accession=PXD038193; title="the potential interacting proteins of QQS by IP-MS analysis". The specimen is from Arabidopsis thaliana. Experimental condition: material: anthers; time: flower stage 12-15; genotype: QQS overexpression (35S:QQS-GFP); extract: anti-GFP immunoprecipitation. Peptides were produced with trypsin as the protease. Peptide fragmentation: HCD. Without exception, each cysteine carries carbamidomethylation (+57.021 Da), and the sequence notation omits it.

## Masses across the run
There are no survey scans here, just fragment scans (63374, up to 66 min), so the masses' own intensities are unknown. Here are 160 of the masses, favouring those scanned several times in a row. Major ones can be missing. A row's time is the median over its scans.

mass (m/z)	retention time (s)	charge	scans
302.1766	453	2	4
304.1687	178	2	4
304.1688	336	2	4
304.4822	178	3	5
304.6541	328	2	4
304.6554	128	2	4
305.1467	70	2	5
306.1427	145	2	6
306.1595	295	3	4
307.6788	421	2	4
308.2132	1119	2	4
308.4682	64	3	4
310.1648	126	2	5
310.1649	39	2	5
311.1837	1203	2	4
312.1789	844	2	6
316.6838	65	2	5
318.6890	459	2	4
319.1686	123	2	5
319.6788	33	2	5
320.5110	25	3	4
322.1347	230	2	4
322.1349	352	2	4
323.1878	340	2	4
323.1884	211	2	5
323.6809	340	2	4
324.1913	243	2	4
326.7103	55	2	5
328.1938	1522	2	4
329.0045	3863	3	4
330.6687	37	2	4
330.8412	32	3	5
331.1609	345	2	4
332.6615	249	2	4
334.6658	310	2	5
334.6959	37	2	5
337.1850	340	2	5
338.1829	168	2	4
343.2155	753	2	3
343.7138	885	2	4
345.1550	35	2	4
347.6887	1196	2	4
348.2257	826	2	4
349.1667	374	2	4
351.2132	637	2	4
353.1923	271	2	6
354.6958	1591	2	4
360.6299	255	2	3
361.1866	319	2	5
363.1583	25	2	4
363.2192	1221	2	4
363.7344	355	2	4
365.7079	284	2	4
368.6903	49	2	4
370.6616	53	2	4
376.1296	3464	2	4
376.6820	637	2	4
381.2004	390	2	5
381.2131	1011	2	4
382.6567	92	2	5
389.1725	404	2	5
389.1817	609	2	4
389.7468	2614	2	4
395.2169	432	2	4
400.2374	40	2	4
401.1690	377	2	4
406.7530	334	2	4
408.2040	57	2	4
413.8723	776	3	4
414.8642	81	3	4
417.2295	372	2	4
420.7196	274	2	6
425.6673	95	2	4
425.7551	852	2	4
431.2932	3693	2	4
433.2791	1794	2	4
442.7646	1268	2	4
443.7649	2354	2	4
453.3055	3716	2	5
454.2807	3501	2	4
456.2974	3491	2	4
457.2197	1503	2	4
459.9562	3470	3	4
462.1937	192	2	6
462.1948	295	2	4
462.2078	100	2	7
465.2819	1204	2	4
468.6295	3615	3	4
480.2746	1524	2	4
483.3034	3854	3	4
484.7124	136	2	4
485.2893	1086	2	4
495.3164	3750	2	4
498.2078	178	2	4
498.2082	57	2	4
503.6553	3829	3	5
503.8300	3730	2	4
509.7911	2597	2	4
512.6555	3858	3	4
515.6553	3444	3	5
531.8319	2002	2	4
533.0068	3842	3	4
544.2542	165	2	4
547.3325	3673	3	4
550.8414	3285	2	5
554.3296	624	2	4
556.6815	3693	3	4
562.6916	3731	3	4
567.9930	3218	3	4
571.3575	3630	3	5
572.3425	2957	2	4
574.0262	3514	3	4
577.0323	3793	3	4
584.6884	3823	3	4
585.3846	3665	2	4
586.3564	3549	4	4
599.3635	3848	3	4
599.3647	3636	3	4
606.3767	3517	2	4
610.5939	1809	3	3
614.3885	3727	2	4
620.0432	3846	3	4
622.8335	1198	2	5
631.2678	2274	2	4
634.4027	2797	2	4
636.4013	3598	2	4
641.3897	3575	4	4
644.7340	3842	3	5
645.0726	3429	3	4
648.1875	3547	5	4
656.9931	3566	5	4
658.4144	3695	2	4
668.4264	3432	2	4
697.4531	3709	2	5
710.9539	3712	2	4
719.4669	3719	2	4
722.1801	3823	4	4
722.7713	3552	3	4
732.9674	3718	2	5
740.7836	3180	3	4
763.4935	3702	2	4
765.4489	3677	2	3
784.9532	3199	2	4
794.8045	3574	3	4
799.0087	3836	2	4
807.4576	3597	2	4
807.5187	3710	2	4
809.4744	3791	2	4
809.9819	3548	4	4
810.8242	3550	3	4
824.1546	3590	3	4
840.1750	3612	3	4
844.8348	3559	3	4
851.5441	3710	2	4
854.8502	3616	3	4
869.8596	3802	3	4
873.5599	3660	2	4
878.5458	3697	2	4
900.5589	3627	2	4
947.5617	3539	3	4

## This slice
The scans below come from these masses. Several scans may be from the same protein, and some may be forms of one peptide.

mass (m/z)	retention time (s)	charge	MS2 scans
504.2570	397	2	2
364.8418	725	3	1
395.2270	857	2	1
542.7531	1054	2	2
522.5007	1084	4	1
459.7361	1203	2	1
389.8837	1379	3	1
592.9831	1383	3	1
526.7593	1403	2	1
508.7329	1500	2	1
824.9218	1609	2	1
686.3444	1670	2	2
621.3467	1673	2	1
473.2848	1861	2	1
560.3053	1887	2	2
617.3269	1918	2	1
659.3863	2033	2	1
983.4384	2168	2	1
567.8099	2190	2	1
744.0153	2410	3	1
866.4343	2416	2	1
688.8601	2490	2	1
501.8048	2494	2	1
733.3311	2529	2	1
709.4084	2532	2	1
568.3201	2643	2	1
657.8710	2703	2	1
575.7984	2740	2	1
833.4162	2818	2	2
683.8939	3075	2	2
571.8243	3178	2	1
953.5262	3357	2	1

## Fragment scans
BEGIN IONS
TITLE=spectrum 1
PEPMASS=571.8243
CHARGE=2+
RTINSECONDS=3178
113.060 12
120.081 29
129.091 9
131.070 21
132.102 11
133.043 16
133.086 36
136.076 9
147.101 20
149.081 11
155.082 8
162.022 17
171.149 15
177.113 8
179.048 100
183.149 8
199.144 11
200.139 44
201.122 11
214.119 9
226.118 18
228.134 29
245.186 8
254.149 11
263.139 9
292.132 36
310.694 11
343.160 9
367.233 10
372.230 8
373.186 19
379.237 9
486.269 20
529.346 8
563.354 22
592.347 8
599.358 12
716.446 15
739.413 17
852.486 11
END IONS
Peptide candidates:
1. EAVNVSLANLL (low)
Source protein: Beta carbonic anhydrase 1, chloroplastic (BCA1, P27140) (or a close relative), if the peptide is right
Annotation: 132.102 (y1 +L), 245.186 (y2 +L)

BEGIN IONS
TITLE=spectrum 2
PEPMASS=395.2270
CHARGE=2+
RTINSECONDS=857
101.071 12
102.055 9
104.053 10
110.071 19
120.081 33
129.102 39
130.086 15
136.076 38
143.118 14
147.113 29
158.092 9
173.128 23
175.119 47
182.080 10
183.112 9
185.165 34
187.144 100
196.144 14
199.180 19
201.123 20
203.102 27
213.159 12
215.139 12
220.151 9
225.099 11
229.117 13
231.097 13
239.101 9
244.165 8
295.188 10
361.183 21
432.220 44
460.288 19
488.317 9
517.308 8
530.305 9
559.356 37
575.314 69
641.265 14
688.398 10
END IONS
Peptide candidates:
1. TIDALTR (fairly high)
Source protein: 3-dehydroquinate synthase, chloroplastic (DHQS, Q8VYV7)
Annotation: 175.119 (y1 +R), 460.288 (y4 +ALT), 575.314 (y5 +D), 688.398 (y6 +I), 215.139 (b2 +TI), 158.092 (y1-NH3), 187.144 (a2)

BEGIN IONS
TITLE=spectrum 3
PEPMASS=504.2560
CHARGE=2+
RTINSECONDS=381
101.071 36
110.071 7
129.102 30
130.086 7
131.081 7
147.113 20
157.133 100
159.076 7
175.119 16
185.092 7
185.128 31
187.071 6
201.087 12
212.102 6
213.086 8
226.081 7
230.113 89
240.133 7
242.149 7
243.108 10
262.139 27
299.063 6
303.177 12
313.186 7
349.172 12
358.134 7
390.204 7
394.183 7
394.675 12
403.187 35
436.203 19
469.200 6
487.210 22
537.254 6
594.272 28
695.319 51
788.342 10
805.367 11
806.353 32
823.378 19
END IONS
Peptide candidates:
1. ALQTGTSSDK (high)
Source protein: Beta carbonic anhydrase 1, chloroplastic (BCA1, P27140)
Annotation: 147.113 (y1 +K), 262.139 (y2 +D), 349.172 (y3 +S), 436.203 (y4 +S), 537.254 (y5 +T), 594.272 (y6 +G), 695.319 (y7 +T), 823.378 (y8 +Q), 185.128 (b2 +AL), 313.186 (b3 +Q), 129.102 (y1-H2O), 130.086 (y1-NH3), 805.367 (y8-H2O), 806.353 (y8-NH3), 403.187 (y8-H2O^2+), 157.133 (a2), 131.081 (int. TG-CO), 159.076 (int. TG), 212.102 (int. QT-H2O), 230.113 (int. QT), 242.149 (int. LQ), 101.071 (imm. Q)

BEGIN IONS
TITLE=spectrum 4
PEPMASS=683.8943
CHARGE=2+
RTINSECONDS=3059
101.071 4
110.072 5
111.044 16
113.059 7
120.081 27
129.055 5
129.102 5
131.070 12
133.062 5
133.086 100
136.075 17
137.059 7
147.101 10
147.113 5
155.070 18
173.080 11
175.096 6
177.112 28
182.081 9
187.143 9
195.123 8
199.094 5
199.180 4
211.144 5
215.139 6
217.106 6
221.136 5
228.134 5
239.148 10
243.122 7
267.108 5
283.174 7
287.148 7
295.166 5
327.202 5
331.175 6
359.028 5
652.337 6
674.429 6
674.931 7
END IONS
Peptide candidates:
1. EHLLIVCELLK (low)
2. ILTGREVSHNLK (very low)
Source protein: Ser-Thr protein kinase-like protein (Q9LSH3), if the peptide is right
Annotation (top candidate): 147.113 (y1 +K), 267.108 (b2 +EH), 129.102 (y1-H2O), 110.072 (imm. H)

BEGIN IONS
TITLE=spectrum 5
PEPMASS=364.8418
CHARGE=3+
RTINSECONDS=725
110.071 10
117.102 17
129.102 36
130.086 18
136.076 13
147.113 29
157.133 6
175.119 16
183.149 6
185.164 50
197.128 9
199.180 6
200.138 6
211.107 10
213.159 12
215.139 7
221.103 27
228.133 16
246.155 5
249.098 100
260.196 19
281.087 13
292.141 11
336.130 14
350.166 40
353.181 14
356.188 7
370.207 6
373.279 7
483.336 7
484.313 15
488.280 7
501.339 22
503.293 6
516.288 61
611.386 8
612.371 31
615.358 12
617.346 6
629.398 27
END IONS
Peptide candidates: unidentified

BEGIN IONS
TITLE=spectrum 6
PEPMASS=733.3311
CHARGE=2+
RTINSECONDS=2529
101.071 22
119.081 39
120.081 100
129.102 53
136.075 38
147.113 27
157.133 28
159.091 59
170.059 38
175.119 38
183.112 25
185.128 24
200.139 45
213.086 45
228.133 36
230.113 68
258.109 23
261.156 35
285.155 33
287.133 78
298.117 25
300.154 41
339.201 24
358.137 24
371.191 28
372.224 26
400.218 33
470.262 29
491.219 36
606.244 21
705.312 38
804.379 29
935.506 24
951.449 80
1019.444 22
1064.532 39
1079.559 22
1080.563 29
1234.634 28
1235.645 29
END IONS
Peptide candidates:
1. LADFGYSTGMFEK (fairly high)
Source protein: Probable methyltransferase PMT3 (At4g14360, Q93YV7)
Annotation: 147.113 (y1 +K), 1019.444 (y9), 185.128 (b2 +LA), 300.154 (b3 +D), 129.102 (y1-H2O), 157.133 (a2), 120.081 (imm. F), 136.075 (imm. Y)

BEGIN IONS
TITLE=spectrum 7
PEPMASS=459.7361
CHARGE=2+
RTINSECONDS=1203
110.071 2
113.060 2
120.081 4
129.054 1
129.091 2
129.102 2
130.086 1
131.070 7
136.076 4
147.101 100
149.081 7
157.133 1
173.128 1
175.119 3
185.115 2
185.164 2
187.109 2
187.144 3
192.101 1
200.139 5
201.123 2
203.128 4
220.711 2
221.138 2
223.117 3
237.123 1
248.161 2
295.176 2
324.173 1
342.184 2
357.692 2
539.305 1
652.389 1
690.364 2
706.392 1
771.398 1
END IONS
Peptide candidates:
1. FGPEEAIR (fairly high)
Source protein: Protein kinase superfamily protein (AN1_LOCUS10583, A0A654F213)
Annotation: 175.119 (y1 +R), 357.692 (y6^2+), 771.398 (y7 +G), 120.081 (imm. F)

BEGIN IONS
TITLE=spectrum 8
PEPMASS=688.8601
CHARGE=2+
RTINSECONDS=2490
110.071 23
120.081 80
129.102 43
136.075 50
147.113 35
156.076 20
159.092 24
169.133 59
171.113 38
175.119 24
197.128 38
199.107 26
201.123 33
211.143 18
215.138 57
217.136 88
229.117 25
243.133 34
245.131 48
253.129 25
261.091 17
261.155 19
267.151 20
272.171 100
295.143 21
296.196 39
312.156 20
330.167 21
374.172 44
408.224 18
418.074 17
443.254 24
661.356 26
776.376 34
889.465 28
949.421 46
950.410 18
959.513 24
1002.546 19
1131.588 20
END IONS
Peptide candidates:
1. IMELLDGNLETK as its M+1 isotope (high)
Source protein: Exocyst complex component EXO70C2 (EXO70C2, Q9FFX6)
Annotation: 147.113 (y1 +K), 661.356 (y6), 776.376 (y7 +D), 889.465 (y8 +L), 1002.546 (y9 +L), 1131.588 (y10 +E), 245.131 (b2 +IM), 374.172 (b3 +E), 129.102 (y1-H2O), 217.136 (a2)

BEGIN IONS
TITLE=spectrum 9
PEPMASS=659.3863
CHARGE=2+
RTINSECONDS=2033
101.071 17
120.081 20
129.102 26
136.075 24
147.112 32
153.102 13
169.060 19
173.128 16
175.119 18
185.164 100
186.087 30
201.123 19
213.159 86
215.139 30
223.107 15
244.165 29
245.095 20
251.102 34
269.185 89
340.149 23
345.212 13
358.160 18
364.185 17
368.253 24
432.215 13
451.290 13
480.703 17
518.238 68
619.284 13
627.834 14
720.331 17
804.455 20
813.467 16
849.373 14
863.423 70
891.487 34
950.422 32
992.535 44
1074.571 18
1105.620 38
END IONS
Peptide candidates:
1. VILTSSTAAVLSR (fairly high)
Source protein: NAD-dependent epimerase/dehydratase domain-containing protein (At1g09490, A0A178WBP0)
Annotation: 175.119 (y1 +R), 804.455 (y8), 891.487 (y9 +S), 992.535 (y10 +T), 1105.620 (y11 +L), 213.159 (b2 +VI), 185.164 (a2)

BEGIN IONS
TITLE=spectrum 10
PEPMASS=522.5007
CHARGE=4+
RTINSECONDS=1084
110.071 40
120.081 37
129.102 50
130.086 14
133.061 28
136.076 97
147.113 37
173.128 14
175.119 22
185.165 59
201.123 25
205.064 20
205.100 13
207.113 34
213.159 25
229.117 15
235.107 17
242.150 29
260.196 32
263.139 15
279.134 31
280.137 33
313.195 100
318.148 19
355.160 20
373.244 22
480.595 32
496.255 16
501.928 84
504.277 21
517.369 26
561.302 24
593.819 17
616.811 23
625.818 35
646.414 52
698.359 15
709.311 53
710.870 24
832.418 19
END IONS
Peptide candidates:
1. LDFDLNNVYECAADWIK as its M+1 isotope (very low)
Annotation: 147.113 (y1 +K), 260.196 (y2 +I), 561.302 (y4 +DW), 229.117 (b2 +LD), 129.102 (y1-H2O), 130.086 (y1-NH3), 201.123 (a2), 120.081 (imm. F), 136.076 (imm. Y)

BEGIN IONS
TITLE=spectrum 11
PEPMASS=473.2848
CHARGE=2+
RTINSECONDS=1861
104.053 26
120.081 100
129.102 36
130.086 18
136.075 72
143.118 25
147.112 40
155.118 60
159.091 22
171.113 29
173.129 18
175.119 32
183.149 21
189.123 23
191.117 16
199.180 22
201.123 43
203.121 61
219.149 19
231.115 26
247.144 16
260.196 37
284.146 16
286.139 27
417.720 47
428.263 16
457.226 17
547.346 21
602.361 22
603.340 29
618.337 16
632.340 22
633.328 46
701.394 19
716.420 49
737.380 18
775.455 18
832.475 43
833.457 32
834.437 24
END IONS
Peptide candidates:
1. LGDISTVLK (high)
Source protein: Protein kinase superfamily protein (AN1_LOCUS10583, A0A654F213)
Annotation: 147.112 (y1 +K), 260.196 (y2 +L), 547.346 (y5 +STV), 775.455 (y7 +DI), 832.475 (y8 +G), 171.113 (b2 +LG), 286.139 (b3 +D), 129.102 (y1-H2O), 130.086 (y1-NH3), 143.118 (a2)

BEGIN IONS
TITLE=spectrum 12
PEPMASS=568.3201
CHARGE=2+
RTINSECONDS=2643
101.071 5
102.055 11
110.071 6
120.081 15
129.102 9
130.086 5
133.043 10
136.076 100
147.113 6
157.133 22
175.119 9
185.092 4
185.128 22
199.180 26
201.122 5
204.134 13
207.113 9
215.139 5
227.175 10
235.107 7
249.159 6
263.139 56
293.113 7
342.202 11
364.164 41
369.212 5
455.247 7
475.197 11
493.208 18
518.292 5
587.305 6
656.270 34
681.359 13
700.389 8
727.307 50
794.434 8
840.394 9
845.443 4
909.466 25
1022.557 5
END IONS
Peptide candidates:
1. ILDIYETLR (high)
Source protein: Exocyst complex component EXO70C2 (EXO70C2, Q9FFX6)
Annotation: 175.119 (y1 +R), 518.292 (y4 +ETL), 681.359 (y5 +Y), 794.434 (y6 +I), 909.466 (y7 +D), 1022.557 (y8 +L), 227.175 (b2 +IL), 342.202 (b3 +D), 199.180 (a2), 102.055 (imm. E), 136.076 (imm. Y)
Apparently also in the isolation window: IALTTAEYLAYECGK (3+, m/z 568.28): 147.113 (y1), 185.128 (b2), 204.134 (y2), 364.164 (y3), 493.208 (y4), 656.270 (y5), 700.389 (b7), 727.307 (y6), 840.394 (y7)

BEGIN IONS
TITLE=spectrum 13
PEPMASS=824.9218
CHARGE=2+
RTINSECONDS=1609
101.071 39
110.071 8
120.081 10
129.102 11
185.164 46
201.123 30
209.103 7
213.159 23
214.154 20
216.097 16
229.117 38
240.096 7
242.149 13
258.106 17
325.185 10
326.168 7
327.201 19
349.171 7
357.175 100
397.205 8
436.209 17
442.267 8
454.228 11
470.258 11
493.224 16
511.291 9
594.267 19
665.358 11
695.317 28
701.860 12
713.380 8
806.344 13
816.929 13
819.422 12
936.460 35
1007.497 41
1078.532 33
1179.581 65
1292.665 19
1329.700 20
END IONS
Relative to scan 3, the neutral mass is about 641.33 Da heavier. The peaks in common include scan 3's y3, y6 and y7.
Peptide candidates:
1. VEQITAALQTGTSSDK (high)
Source protein: Beta carbonic anhydrase 1, chloroplastic (BCA1, P27140)
Annotation: 349.171 (y3 +SDK), 594.267 (y6 +GTS), 695.317 (y7 +T), 936.460 (y9 +LQ), 1007.497 (y10 +A), 1078.532 (y11 +A), 1179.581 (y12 +T), 1292.665 (y13 +I), 229.117 (b2 +VE), 357.175 (b3 +Q), 470.258 (b4 +I), 713.380 (b7 +TAA), 129.102 (y1-H2O), 806.344 (y8-NH3), 701.860 (y14-H2O^2+), 201.123 (a2), 442.267 (a4), 214.154 (int. QI-CO), 240.096 (int. EQ-H2O), 242.149 (int. QI), 258.106 (int. EQ), 101.071 (imm. Q)

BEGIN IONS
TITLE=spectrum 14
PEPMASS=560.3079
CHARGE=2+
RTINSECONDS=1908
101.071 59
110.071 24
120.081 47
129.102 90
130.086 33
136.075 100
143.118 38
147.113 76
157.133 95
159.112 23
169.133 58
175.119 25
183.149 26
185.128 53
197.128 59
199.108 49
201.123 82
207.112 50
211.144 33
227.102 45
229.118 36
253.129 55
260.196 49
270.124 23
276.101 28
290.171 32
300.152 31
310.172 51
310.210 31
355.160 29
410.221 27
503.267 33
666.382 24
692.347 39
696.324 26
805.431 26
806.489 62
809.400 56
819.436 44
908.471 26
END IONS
Peptide candidates:
1. PEQVAAYTLK (fairly high)
2. IPVLVDGDYK as its M+1 isotope (very low)
Source protein: Fructose-bisphosphate aldolase 2, chloroplastic (FBA2, Q944G9)
Annotation (top candidate): 147.113 (y1 +K), 260.196 (y2 +L), 666.382 (y6), 227.102 (b2 +PE), 355.160 (b3 +Q), 129.102 (y1-H2O), 130.086 (y1-NH3), 503.267 (y9-NH3^2+), 199.108 (a2), 101.071 (imm. Q), 136.075 (imm. Y)

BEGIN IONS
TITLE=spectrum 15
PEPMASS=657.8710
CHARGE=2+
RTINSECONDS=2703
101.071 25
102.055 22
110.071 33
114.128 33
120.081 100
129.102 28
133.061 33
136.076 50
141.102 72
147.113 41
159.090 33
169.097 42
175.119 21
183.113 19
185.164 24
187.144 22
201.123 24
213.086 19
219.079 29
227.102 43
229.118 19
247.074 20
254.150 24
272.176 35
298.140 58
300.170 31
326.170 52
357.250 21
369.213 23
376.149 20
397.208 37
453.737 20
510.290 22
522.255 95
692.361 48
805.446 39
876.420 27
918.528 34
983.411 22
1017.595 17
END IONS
Peptide candidates:
1. APEVILGLPYDK (high)
Source protein: Ser-Thr protein kinase-like protein (Q9LSH3)
Annotation: 147.113 (y1 +K), 522.255 (y4 +PYD), 692.361 (y6 +GL), 805.446 (y7 +L), 918.528 (y8 +I), 1017.595 (y9 +V), 169.097 (b2 +AP), 298.140 (b3 +E), 397.208 (b4 +V), 510.290 (b5 +I), 129.102 (y1-H2O), 141.102 (a2), 369.213 (a4), 201.123 (int. EV-CO), 227.102 (int. PE), 229.118 (int. EV), 326.170 (int. PEV), 376.149 (int. PYD), 102.055 (imm. E), 136.076 (imm. Y)

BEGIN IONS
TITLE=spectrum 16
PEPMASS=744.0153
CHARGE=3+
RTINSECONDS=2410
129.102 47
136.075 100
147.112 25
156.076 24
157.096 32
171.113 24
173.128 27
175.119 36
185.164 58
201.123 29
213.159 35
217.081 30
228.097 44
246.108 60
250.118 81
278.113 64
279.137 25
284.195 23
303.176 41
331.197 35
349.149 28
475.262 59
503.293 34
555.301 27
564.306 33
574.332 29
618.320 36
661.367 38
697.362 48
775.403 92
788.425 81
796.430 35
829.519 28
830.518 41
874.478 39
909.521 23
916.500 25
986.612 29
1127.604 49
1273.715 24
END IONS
Peptide candidates:
1. NYANDLSEYNTAVNSVTAQR (fairly high)
Source protein: Pentatricopeptide repeat-containing protein At4g35850, mitochondrial (At4g35850, Q8VYR5)
Annotation: 175.119 (y1 +R), 303.176 (y2 +Q), 475.262 (y4 +TA), 574.332 (y5 +V), 661.367 (y6 +S), 775.403 (y7 +N), 874.478 (y8 +V), 278.113 (b2 +NY), 349.149 (b3 +A), 250.118 (a2), 136.075 (imm. Y)

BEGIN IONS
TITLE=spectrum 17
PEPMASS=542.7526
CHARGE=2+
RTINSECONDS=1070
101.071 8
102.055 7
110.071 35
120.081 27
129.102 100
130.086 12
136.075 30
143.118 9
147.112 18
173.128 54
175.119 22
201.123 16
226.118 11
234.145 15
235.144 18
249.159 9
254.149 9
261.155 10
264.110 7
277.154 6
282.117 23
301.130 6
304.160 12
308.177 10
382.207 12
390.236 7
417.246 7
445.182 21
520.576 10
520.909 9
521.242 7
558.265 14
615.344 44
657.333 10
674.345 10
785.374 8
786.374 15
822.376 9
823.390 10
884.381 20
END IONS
Peptide candidates:
1. SIAEECFTK (fairly high)
Source protein: Uncharacterized protein (At4g37330, A0A654FWD7)
Annotation: 147.112 (y1 +K), 884.381 (y7), 201.123 (b2 +SI), 129.102 (y1-H2O), 130.086 (y1-NH3), 254.149 (b3-H2O), 173.128 (a2), 102.055 (imm. E), 120.081 (imm. F)
Apparently also in the isolation window: SGHYIVEVKPQGVSK (3+, m/z 543.30): 234.145 (y2), 282.117 (b3), 390.236 (y4), 445.182 (b4), 558.265 (b5), 615.344 (y6), 657.333 (b6), 786.374 (b7)

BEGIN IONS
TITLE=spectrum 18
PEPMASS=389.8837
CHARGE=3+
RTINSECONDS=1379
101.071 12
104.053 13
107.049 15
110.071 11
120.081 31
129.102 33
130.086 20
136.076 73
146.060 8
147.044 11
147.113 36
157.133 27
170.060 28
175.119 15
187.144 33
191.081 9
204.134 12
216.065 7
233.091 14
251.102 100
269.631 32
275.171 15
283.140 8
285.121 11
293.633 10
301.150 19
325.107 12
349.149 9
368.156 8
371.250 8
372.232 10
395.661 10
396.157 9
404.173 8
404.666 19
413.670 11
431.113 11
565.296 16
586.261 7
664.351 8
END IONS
Peptide candidates:
1. TEHLLALDGAK (fairly high)
Source protein: NAD-dependent epimerase/dehydratase domain-containing protein (At1g09490, A0A178WBP0)
Annotation: 147.113 (y1 +K), 275.171 (y3 +GA), 368.156 (b3 +TEH), 129.102 (y1-H2O), 130.086 (y1-NH3), 110.071 (imm. H)

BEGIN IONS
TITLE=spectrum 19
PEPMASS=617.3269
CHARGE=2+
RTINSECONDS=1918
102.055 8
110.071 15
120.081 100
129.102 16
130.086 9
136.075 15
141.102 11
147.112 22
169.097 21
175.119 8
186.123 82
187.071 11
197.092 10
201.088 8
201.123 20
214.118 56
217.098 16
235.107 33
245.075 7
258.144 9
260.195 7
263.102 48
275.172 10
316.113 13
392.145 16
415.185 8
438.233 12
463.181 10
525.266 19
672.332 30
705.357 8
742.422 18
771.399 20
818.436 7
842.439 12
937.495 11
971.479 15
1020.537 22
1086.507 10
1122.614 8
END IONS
Peptide candidates:
1. NVTENTLMAIK (fairly high)
Source protein: Probable ribosome biogenesis protein RLP24 (RPL24C, O22165)
Annotation: 147.112 (y1 +K), 260.195 (y2 +I), 1020.537 (y9), 214.118 (b2 +NV), 129.102 (y1-H2O), 130.086 (y1-NH3), 197.092 (b2-NH3), 186.123 (a2), 102.055 (imm. E)
Apparently also in the isolation window: FDEAVFSYQK (2+, m/z 617.29): 263.102 (b2), 275.172 (y2), 392.145 (b3), 438.233 (y3), 463.181 (b4), 525.266 (y4), 672.332 (y5), 771.399 (y6), 842.439 (y7), 971.479 (y8), 1086.507 (y9)

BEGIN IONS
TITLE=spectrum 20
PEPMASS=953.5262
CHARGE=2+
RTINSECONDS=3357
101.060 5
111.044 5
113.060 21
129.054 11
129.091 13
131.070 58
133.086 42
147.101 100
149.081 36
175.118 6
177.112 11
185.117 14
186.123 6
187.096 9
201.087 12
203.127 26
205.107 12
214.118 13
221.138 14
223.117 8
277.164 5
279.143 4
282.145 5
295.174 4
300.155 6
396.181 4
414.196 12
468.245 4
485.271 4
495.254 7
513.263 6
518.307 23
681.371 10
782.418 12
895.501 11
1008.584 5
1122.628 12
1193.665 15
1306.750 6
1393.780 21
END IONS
Peptide candidates:
1. EAVNVSLANLLTYPFVR (high)
Source protein: Beta carbonic anhydrase 1, chloroplastic (BCA1, P27140) (or a close relative)
Annotation: 175.118 (y1 +R), 518.307 (y4 +PFV), 681.371 (y5 +Y), 782.418 (y6 +T), 895.501 (y7 +L), 1008.584 (y8 +L), 1122.628 (y9 +N), 1193.665 (y10 +A), 1306.750 (y11 +L), 1393.780 (y12 +S), 201.087 (b2 +EA), 300.155 (b3 +V), 414.196 (b4 +N), 513.263 (b5 +V), 282.145 (b3-H2O), 495.254 (b5-H2O), 485.271 (a5)

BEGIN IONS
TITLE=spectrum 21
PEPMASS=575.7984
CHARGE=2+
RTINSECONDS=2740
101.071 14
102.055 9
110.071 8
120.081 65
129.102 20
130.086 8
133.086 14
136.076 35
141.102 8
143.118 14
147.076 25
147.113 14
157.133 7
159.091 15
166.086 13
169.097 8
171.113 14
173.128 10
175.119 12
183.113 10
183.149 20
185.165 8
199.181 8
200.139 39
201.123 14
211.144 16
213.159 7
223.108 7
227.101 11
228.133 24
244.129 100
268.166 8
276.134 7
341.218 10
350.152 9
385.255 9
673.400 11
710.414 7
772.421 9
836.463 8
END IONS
Peptide candidates:
1. NLIGAFYQPQ (low)
Source protein: 3-dehydroquinate synthase, chloroplastic (DHQS, Q8VYV7), if the peptide is right
Annotation: 147.076 (y1 +Q), 244.129 (y2 +P), 228.133 (b2 +NL), 341.218 (b3 +I), 227.101 (y2-NH3), 200.139 (a2), 143.118 (int. IG-CO), 171.113 (int. IG), 276.134 (int. GAF), 101.071 (imm. Q), 120.081 (imm. F), 136.076 (imm. Y)

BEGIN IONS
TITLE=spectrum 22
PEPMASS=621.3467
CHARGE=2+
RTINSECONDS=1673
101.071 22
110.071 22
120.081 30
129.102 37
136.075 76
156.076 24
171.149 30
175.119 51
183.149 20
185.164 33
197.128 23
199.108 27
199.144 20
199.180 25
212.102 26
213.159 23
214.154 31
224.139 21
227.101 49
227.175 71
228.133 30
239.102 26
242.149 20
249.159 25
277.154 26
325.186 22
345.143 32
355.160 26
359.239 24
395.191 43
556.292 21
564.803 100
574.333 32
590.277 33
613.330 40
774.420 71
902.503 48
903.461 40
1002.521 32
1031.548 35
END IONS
Peptide candidates:
1. IPEQSLLNTAR (high)
Source protein: Putative BPI/LBP family protein At1g04970 (At1g04970, Q9MAU5)
Annotation: 175.119 (y1 +R), 574.333 (y5), 902.503 (y8 +QSL), 1031.548 (y9 +E), 564.803 (y10^2+ +P), 556.292 (y10-NH3^2+), 183.149 (a2), 355.160 (int. PEQ), 101.071 (imm. Q)

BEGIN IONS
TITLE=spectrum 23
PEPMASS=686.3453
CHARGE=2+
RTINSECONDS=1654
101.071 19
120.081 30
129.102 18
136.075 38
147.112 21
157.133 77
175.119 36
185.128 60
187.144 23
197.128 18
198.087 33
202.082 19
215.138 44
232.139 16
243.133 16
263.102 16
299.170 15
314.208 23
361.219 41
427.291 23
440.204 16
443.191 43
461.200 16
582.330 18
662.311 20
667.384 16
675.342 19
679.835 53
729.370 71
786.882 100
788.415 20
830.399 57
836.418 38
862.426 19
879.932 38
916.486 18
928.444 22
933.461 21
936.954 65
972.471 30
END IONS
Peptide candidates: no confident match

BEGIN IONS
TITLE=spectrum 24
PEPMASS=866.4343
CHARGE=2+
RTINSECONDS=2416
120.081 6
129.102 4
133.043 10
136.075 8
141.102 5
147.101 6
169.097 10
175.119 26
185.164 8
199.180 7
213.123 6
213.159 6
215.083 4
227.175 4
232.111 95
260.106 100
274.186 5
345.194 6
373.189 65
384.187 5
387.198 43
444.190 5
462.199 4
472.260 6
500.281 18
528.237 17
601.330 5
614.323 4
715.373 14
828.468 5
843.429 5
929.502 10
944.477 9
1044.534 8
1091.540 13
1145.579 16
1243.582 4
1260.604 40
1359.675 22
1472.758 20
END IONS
Peptide candidates:
1. CVLVDTDTLNTLPDR (high)
Source protein: 3-dehydroquinate synthase, chloroplastic (DHQS, Q8VYV7)
Annotation: 175.119 (y1 +R), 387.198 (y3 +PD), 500.281 (y4 +L), 601.330 (y5 +T), 715.373 (y6 +N), 929.502 (y8 +TL), 1044.534 (y9 +D), 1145.579 (y10 +T), 1260.604 (y11 +D), 1359.675 (y12 +V), 1472.758 (y13 +L), 260.106 (b2 +CV), 373.189 (b3 +L), 472.260 (b4 +V), 1243.582 (y11-NH3), 133.043 (a1), 232.111 (a2), 345.194 (a3), 185.164 (int. VL-CO), 213.159 (int. VL)

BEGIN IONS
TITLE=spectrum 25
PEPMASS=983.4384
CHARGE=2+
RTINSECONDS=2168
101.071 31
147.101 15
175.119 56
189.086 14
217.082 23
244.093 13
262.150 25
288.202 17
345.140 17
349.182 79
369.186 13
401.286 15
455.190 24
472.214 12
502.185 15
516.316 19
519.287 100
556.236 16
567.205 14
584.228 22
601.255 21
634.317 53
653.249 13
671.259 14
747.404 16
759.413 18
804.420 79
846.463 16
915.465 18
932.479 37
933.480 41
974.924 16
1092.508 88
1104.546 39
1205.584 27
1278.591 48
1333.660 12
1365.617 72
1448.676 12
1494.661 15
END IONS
Peptide candidates:
1. VGSNNESWCQGLDGLSSR (high)
Source protein: Fructose-bisphosphate aldolase 2, chloroplastic (FBA2, Q944G9)
Annotation: 175.119 (y1 +R), 262.150 (y2 +S), 349.182 (y3 +S), 519.287 (y5 +GL), 634.317 (y6 +D), 747.404 (y7 +L), 804.420 (y8 +G), 932.479 (y9 +Q), 1092.508 (y10 +C), 1278.591 (y11 +W), 1365.617 (y12 +S), 1494.661 (y13 +E), 472.214 (b5), 601.255 (b6 +E), 455.190 (b5-NH3), 584.228 (b6-NH3), 671.259 (b7-NH3), 974.924 (precursor-NH3^2+), 189.086 (int. ES-CO), 217.082 (int. ES), 244.093 (int. NE), 101.071 (imm. Q), 933.480 (y9 isotope)

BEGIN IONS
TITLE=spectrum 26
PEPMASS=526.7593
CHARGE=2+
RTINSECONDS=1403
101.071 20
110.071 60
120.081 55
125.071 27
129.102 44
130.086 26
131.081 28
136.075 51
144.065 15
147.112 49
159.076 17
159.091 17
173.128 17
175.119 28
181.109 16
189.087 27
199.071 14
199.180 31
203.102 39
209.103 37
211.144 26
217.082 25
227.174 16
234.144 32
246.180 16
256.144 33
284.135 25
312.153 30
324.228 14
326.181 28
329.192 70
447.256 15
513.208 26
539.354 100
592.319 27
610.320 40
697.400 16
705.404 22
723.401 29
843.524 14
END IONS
Peptide candidates:
1. FGQYLDPGR (low)
Source protein: Exocyst complex component EXO70C2 (EXO70C2, Q9FFX6), if the peptide is right
Annotation: 175.119 (y1 +R), 329.192 (y3 +PG), 101.071 (imm. Q), 120.081 (imm. F), 136.075 (imm. Y)

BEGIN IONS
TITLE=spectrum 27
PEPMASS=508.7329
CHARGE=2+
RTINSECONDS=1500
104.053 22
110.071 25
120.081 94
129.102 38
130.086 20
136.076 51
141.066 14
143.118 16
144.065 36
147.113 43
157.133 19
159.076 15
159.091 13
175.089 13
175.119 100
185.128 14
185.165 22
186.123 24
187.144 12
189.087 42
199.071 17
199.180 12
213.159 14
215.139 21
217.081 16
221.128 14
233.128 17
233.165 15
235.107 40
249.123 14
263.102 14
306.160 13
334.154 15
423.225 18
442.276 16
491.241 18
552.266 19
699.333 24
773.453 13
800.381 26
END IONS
Peptide candidates:
1. DTTFEFEK (high)
Source protein: Probable ribosome biogenesis protein RLP24 (RPL24C, O22165)
Annotation: 147.113 (y1 +K), 423.225 (y3 +FE), 552.266 (y4 +E), 699.333 (y5 +F), 800.381 (y6 +T), 217.081 (b2 +DT), 129.102 (y1-H2O), 130.086 (y1-NH3), 199.071 (b2-H2O), 189.087 (a2), 120.081 (imm. F)

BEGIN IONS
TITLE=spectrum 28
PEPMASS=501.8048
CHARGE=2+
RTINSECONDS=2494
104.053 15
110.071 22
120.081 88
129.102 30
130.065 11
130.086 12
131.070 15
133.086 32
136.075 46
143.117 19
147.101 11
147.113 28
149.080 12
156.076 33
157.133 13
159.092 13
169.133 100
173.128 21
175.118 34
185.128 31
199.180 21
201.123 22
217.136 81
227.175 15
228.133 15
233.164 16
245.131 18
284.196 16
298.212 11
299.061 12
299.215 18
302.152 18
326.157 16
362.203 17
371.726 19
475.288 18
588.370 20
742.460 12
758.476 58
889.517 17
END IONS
Peptide candidates:
1. LMGLLLNTK (high)
Source protein: Exocyst complex component EXO70C2 (EXO70C2, Q9FFX6)
Annotation: 147.113 (y1 +K), 362.203 (y3 +NT), 475.288 (y4 +L), 588.370 (y5 +L), 758.476 (y7 +GL), 889.517 (y8 +M), 245.131 (b2 +LM), 302.152 (b3 +G), 129.102 (y1-H2O), 130.086 (y1-NH3), 217.136 (a2), 284.196 (int. GLL), 104.053 (imm. M)

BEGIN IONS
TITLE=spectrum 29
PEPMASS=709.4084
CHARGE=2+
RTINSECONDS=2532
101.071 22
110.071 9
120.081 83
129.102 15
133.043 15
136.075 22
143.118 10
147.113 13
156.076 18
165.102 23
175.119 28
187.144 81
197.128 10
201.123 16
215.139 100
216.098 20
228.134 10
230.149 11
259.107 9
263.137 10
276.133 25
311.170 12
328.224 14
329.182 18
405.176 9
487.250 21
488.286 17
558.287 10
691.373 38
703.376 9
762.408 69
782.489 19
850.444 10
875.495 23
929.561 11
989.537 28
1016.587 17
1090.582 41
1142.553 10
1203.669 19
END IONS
Peptide candidates:
1. TLLTNLASNTTIR (fairly high)
Source protein: Uncharacterized protein (At4g37330, A0A654FWD7)
Annotation: 175.119 (y1 +R), 691.373 (y6), 762.408 (y7 +A), 875.495 (y8 +L), 989.537 (y9 +N), 1090.582 (y10 +T), 1203.669 (y11 +L), 215.139 (b2 +TL), 328.224 (b3 +L), 197.128 (b2-H2O), 187.144 (a2), 216.098 (int. TN), 228.134 (int. NL), 311.170 (int. LTN-H2O), 329.182 (int. LTN)
Apparently also in the isolation window: FQEYFSGAPLMK (2+, m/z 709.34): 147.113 (y1), 276.133 (b2), 405.176 (b3), 703.376 (y7), 850.444 (y8), 1142.553 (y10)

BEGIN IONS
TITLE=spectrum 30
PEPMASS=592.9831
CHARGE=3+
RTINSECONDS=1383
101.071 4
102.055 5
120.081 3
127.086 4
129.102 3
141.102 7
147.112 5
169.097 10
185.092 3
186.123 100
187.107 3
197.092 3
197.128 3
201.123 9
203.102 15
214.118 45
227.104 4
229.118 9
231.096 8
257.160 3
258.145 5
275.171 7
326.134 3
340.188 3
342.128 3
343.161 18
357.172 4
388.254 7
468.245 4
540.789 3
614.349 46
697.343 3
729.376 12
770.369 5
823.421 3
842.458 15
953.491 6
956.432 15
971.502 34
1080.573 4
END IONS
Compared with scan 13, the neutral mass is about 128.10 Da heavier. Shared peaks include scan 13's b2 and b3. Shifted by that mass: scan 13's y7 to 823.421 (y8 here).
Peptide candidates:
1. VEQITAALQTGTSSDKK (fairly high)
Source protein: Beta carbonic anhydrase 1, chloroplastic (BCA1, P27140)
Annotation: 147.112 (y1 +K), 823.421 (y8), 229.118 (b2 +VE), 357.172 (b3 +Q), 129.102 (y1-H2O), 187.107 (y3-NH3^2+), 201.123 (a2), 101.071 (imm. Q), 102.055 (imm. E)

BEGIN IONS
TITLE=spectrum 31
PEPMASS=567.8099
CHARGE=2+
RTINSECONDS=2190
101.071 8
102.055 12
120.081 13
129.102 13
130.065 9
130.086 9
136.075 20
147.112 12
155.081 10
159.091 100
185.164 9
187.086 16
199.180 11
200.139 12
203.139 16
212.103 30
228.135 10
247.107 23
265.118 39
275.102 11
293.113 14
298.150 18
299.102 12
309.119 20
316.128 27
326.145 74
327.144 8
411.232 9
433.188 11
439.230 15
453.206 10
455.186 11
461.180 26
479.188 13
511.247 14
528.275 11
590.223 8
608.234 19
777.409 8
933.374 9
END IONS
Peptide candidates:
1. ATEALLEM[+15.9949]LK (low)
Source protein: Pentatricopeptide repeat-containing protein At4g35850, mitochondrial (At4g35850, Q8VYR5), if the peptide is right
Annotation: 147.112 (y1 +K), 129.102 (y1-H2O), 130.086 (y1-NH3), 155.081 (b2-H2O), 102.055 (imm. E)

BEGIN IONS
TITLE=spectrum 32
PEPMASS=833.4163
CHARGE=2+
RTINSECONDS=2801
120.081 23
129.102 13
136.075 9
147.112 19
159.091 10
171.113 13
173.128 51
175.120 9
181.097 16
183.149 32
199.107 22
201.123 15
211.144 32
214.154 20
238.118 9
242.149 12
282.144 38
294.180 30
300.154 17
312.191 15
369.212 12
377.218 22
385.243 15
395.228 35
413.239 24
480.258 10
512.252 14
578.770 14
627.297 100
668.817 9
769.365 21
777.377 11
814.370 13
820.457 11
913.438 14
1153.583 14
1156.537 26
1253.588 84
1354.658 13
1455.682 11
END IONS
Peptide candidates:
1. LPTTPPESMTVSMFK (high)
Source protein: 3-dehydroquinate synthase, chloroplastic (DHQS, Q8VYV7)
Annotation: 147.112 (y1 +K), 294.180 (y2 +F), 512.252 (y4 +SM), 1156.537 (y10), 578.770 (y10^2+), 1253.588 (y11 +P), 627.297 (y11^2+), 1455.682 (y13 +TT), 211.144 (b2 +LP), 312.191 (b3 +T), 413.239 (b4 +T), 129.102 (y1-H2O), 668.817 (y12-H2O^2+), 395.228 (b4-H2O), 183.149 (a2), 385.243 (a4), 171.113 (int. PT-CO), 173.128 (int. TV-CO), 181.097 (int. PT-H2O), 199.107 (int. PT), 201.123 (int. TV), 282.144 (int. PTT-H2O), 300.154 (int. PTT), 120.081 (imm. F)

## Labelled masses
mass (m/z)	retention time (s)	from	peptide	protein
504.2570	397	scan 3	ALQTGTSSDK	BCA1
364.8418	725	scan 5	unknown	-
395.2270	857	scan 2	TIDALTR	DHQS
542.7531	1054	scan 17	SIAEECFTK	Uncharacterized protein (A0A654FWD7)
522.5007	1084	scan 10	LDFDLNNVYECAADWIK as its M+1 isotope (only a guess)	-
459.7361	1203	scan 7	FGPEEAIR	Protein kinase superfamily protein (A0A654F213)
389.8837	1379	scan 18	TEHLLALDGAK	NAD-dependent epimerase/dehydratase domain-containing protein (A0A178WBP0)
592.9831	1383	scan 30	VEQITAALQTGTSSDKK	BCA1
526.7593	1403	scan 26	FGQYLDPGR (only a guess)	EXO70C2, if the peptide is right
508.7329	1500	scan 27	DTTFEFEK	RPL24C
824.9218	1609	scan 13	VEQITAALQTGTSSDK	BCA1
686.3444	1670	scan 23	unknown	-
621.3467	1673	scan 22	IPEQSLLNTAR	At1g04970
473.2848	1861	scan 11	LGDISTVLK	Protein kinase superfamily protein (A0A654F213)
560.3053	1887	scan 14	PEQVAAYTLK	FBA2
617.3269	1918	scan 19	NVTENTLMAIK	RPL24C
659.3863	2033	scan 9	VILTSSTAAVLSR	NAD-dependent epimerase/dehydratase domain-containing protein (A0A178WBP0)
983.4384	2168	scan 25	VGSNNESWCQGLDGLSSR	FBA2
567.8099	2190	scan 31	ATEALLEM[+15.9949]LK (uncertain)	At4g35850, if the peptide is right
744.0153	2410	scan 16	NYANDLSEYNTAVNSVTAQR	At4g35850
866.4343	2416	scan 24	CVLVDTDTLNTLPDR	DHQS
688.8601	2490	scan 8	IMELLDGNLETK as its M+1 isotope	EXO70C2
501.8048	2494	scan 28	LMGLLLNTK	EXO70C2
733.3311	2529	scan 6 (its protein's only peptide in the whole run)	LADFGYSTGMFEK	At4g14360 (rests on one peptide)
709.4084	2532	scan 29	TLLTNLASNTTIR	Uncharacterized protein (A0A654FWD7)
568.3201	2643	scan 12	ILDIYETLR	EXO70C2
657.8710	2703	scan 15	APEVILGLPYDK	Ser-Thr protein kinase-like protein (Q9LSH3)
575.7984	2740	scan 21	NLIGAFYQPQ (only a guess)	DHQS, if the peptide is right
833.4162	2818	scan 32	LPTTPPESMTVSMFK	DHQS
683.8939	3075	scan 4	EHLLIVCELLK (only a guess)	Ser-Thr protein kinase-like protein (Q9LSH3), if the peptide is right
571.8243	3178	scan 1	EAVNVSLANLL (only a guess)	BCA1 (or a close relative), if the peptide is right
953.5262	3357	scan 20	EAVNVSLANLLTYPFVR	BCA1 (or a close relative)

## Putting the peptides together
- Scans 2, 24 and 32: 3 peptides of 3-dehydroquinate synthase, chloroplastic (DHQS, Q8VYV7). These scans cover residues 130-136, 241-255 and 381-395 of its 442 residues. Scan 21 may belong here too.
- Scans 3, 13, 20 and 30: 4 peptides of Beta carbonic anhydrase 1, chloroplastic (BCA1, P27140). These scans cover residues 108-124 and 283-299 of its 347 residues. 1 of the peptides could also come from a close relative. Scan 1 may belong here too.
- Scans 7 and 11: 2 peptides of Protein kinase superfamily protein (AN1_LOCUS10583, A0A654F213). These scans cover residues 524-531 and 649-657 of its 698 residues.
- Scans 8, 12 and 28: 3 peptides of Exocyst complex component EXO70C2 (EXO70C2, Q9FFX6). These scans cover residues 160-168, 387-395 and 506-517 of its 695 residues. Scan 26 may belong here too.
- Scans 9 and 18: 2 peptides of NAD-dependent epimerase/dehydratase domain-containing protein (At1g09490, A0A178WBP0). These scans cover residues 45-55 and 123-135 of its 322 residues.
- Scans 14 and 25: 2 peptides of Fructose-bisphosphate aldolase 2, chloroplastic (FBA2, Q944G9). These scans cover residues 155-172 and 283-292 of its 398 residues.
- Scans 17 and 29: 2 peptides of Uncharacterized protein (At4g37330, A0A654FWD7). These scans cover residues 85-93 and 176-188 of its 492 residues.
- Scans 19 and 27: 2 peptides of Probable ribosome biogenesis protein RLP24 (RPL24C, O22165). These scans cover residues 66-73 and 84-94 of its 159 residues.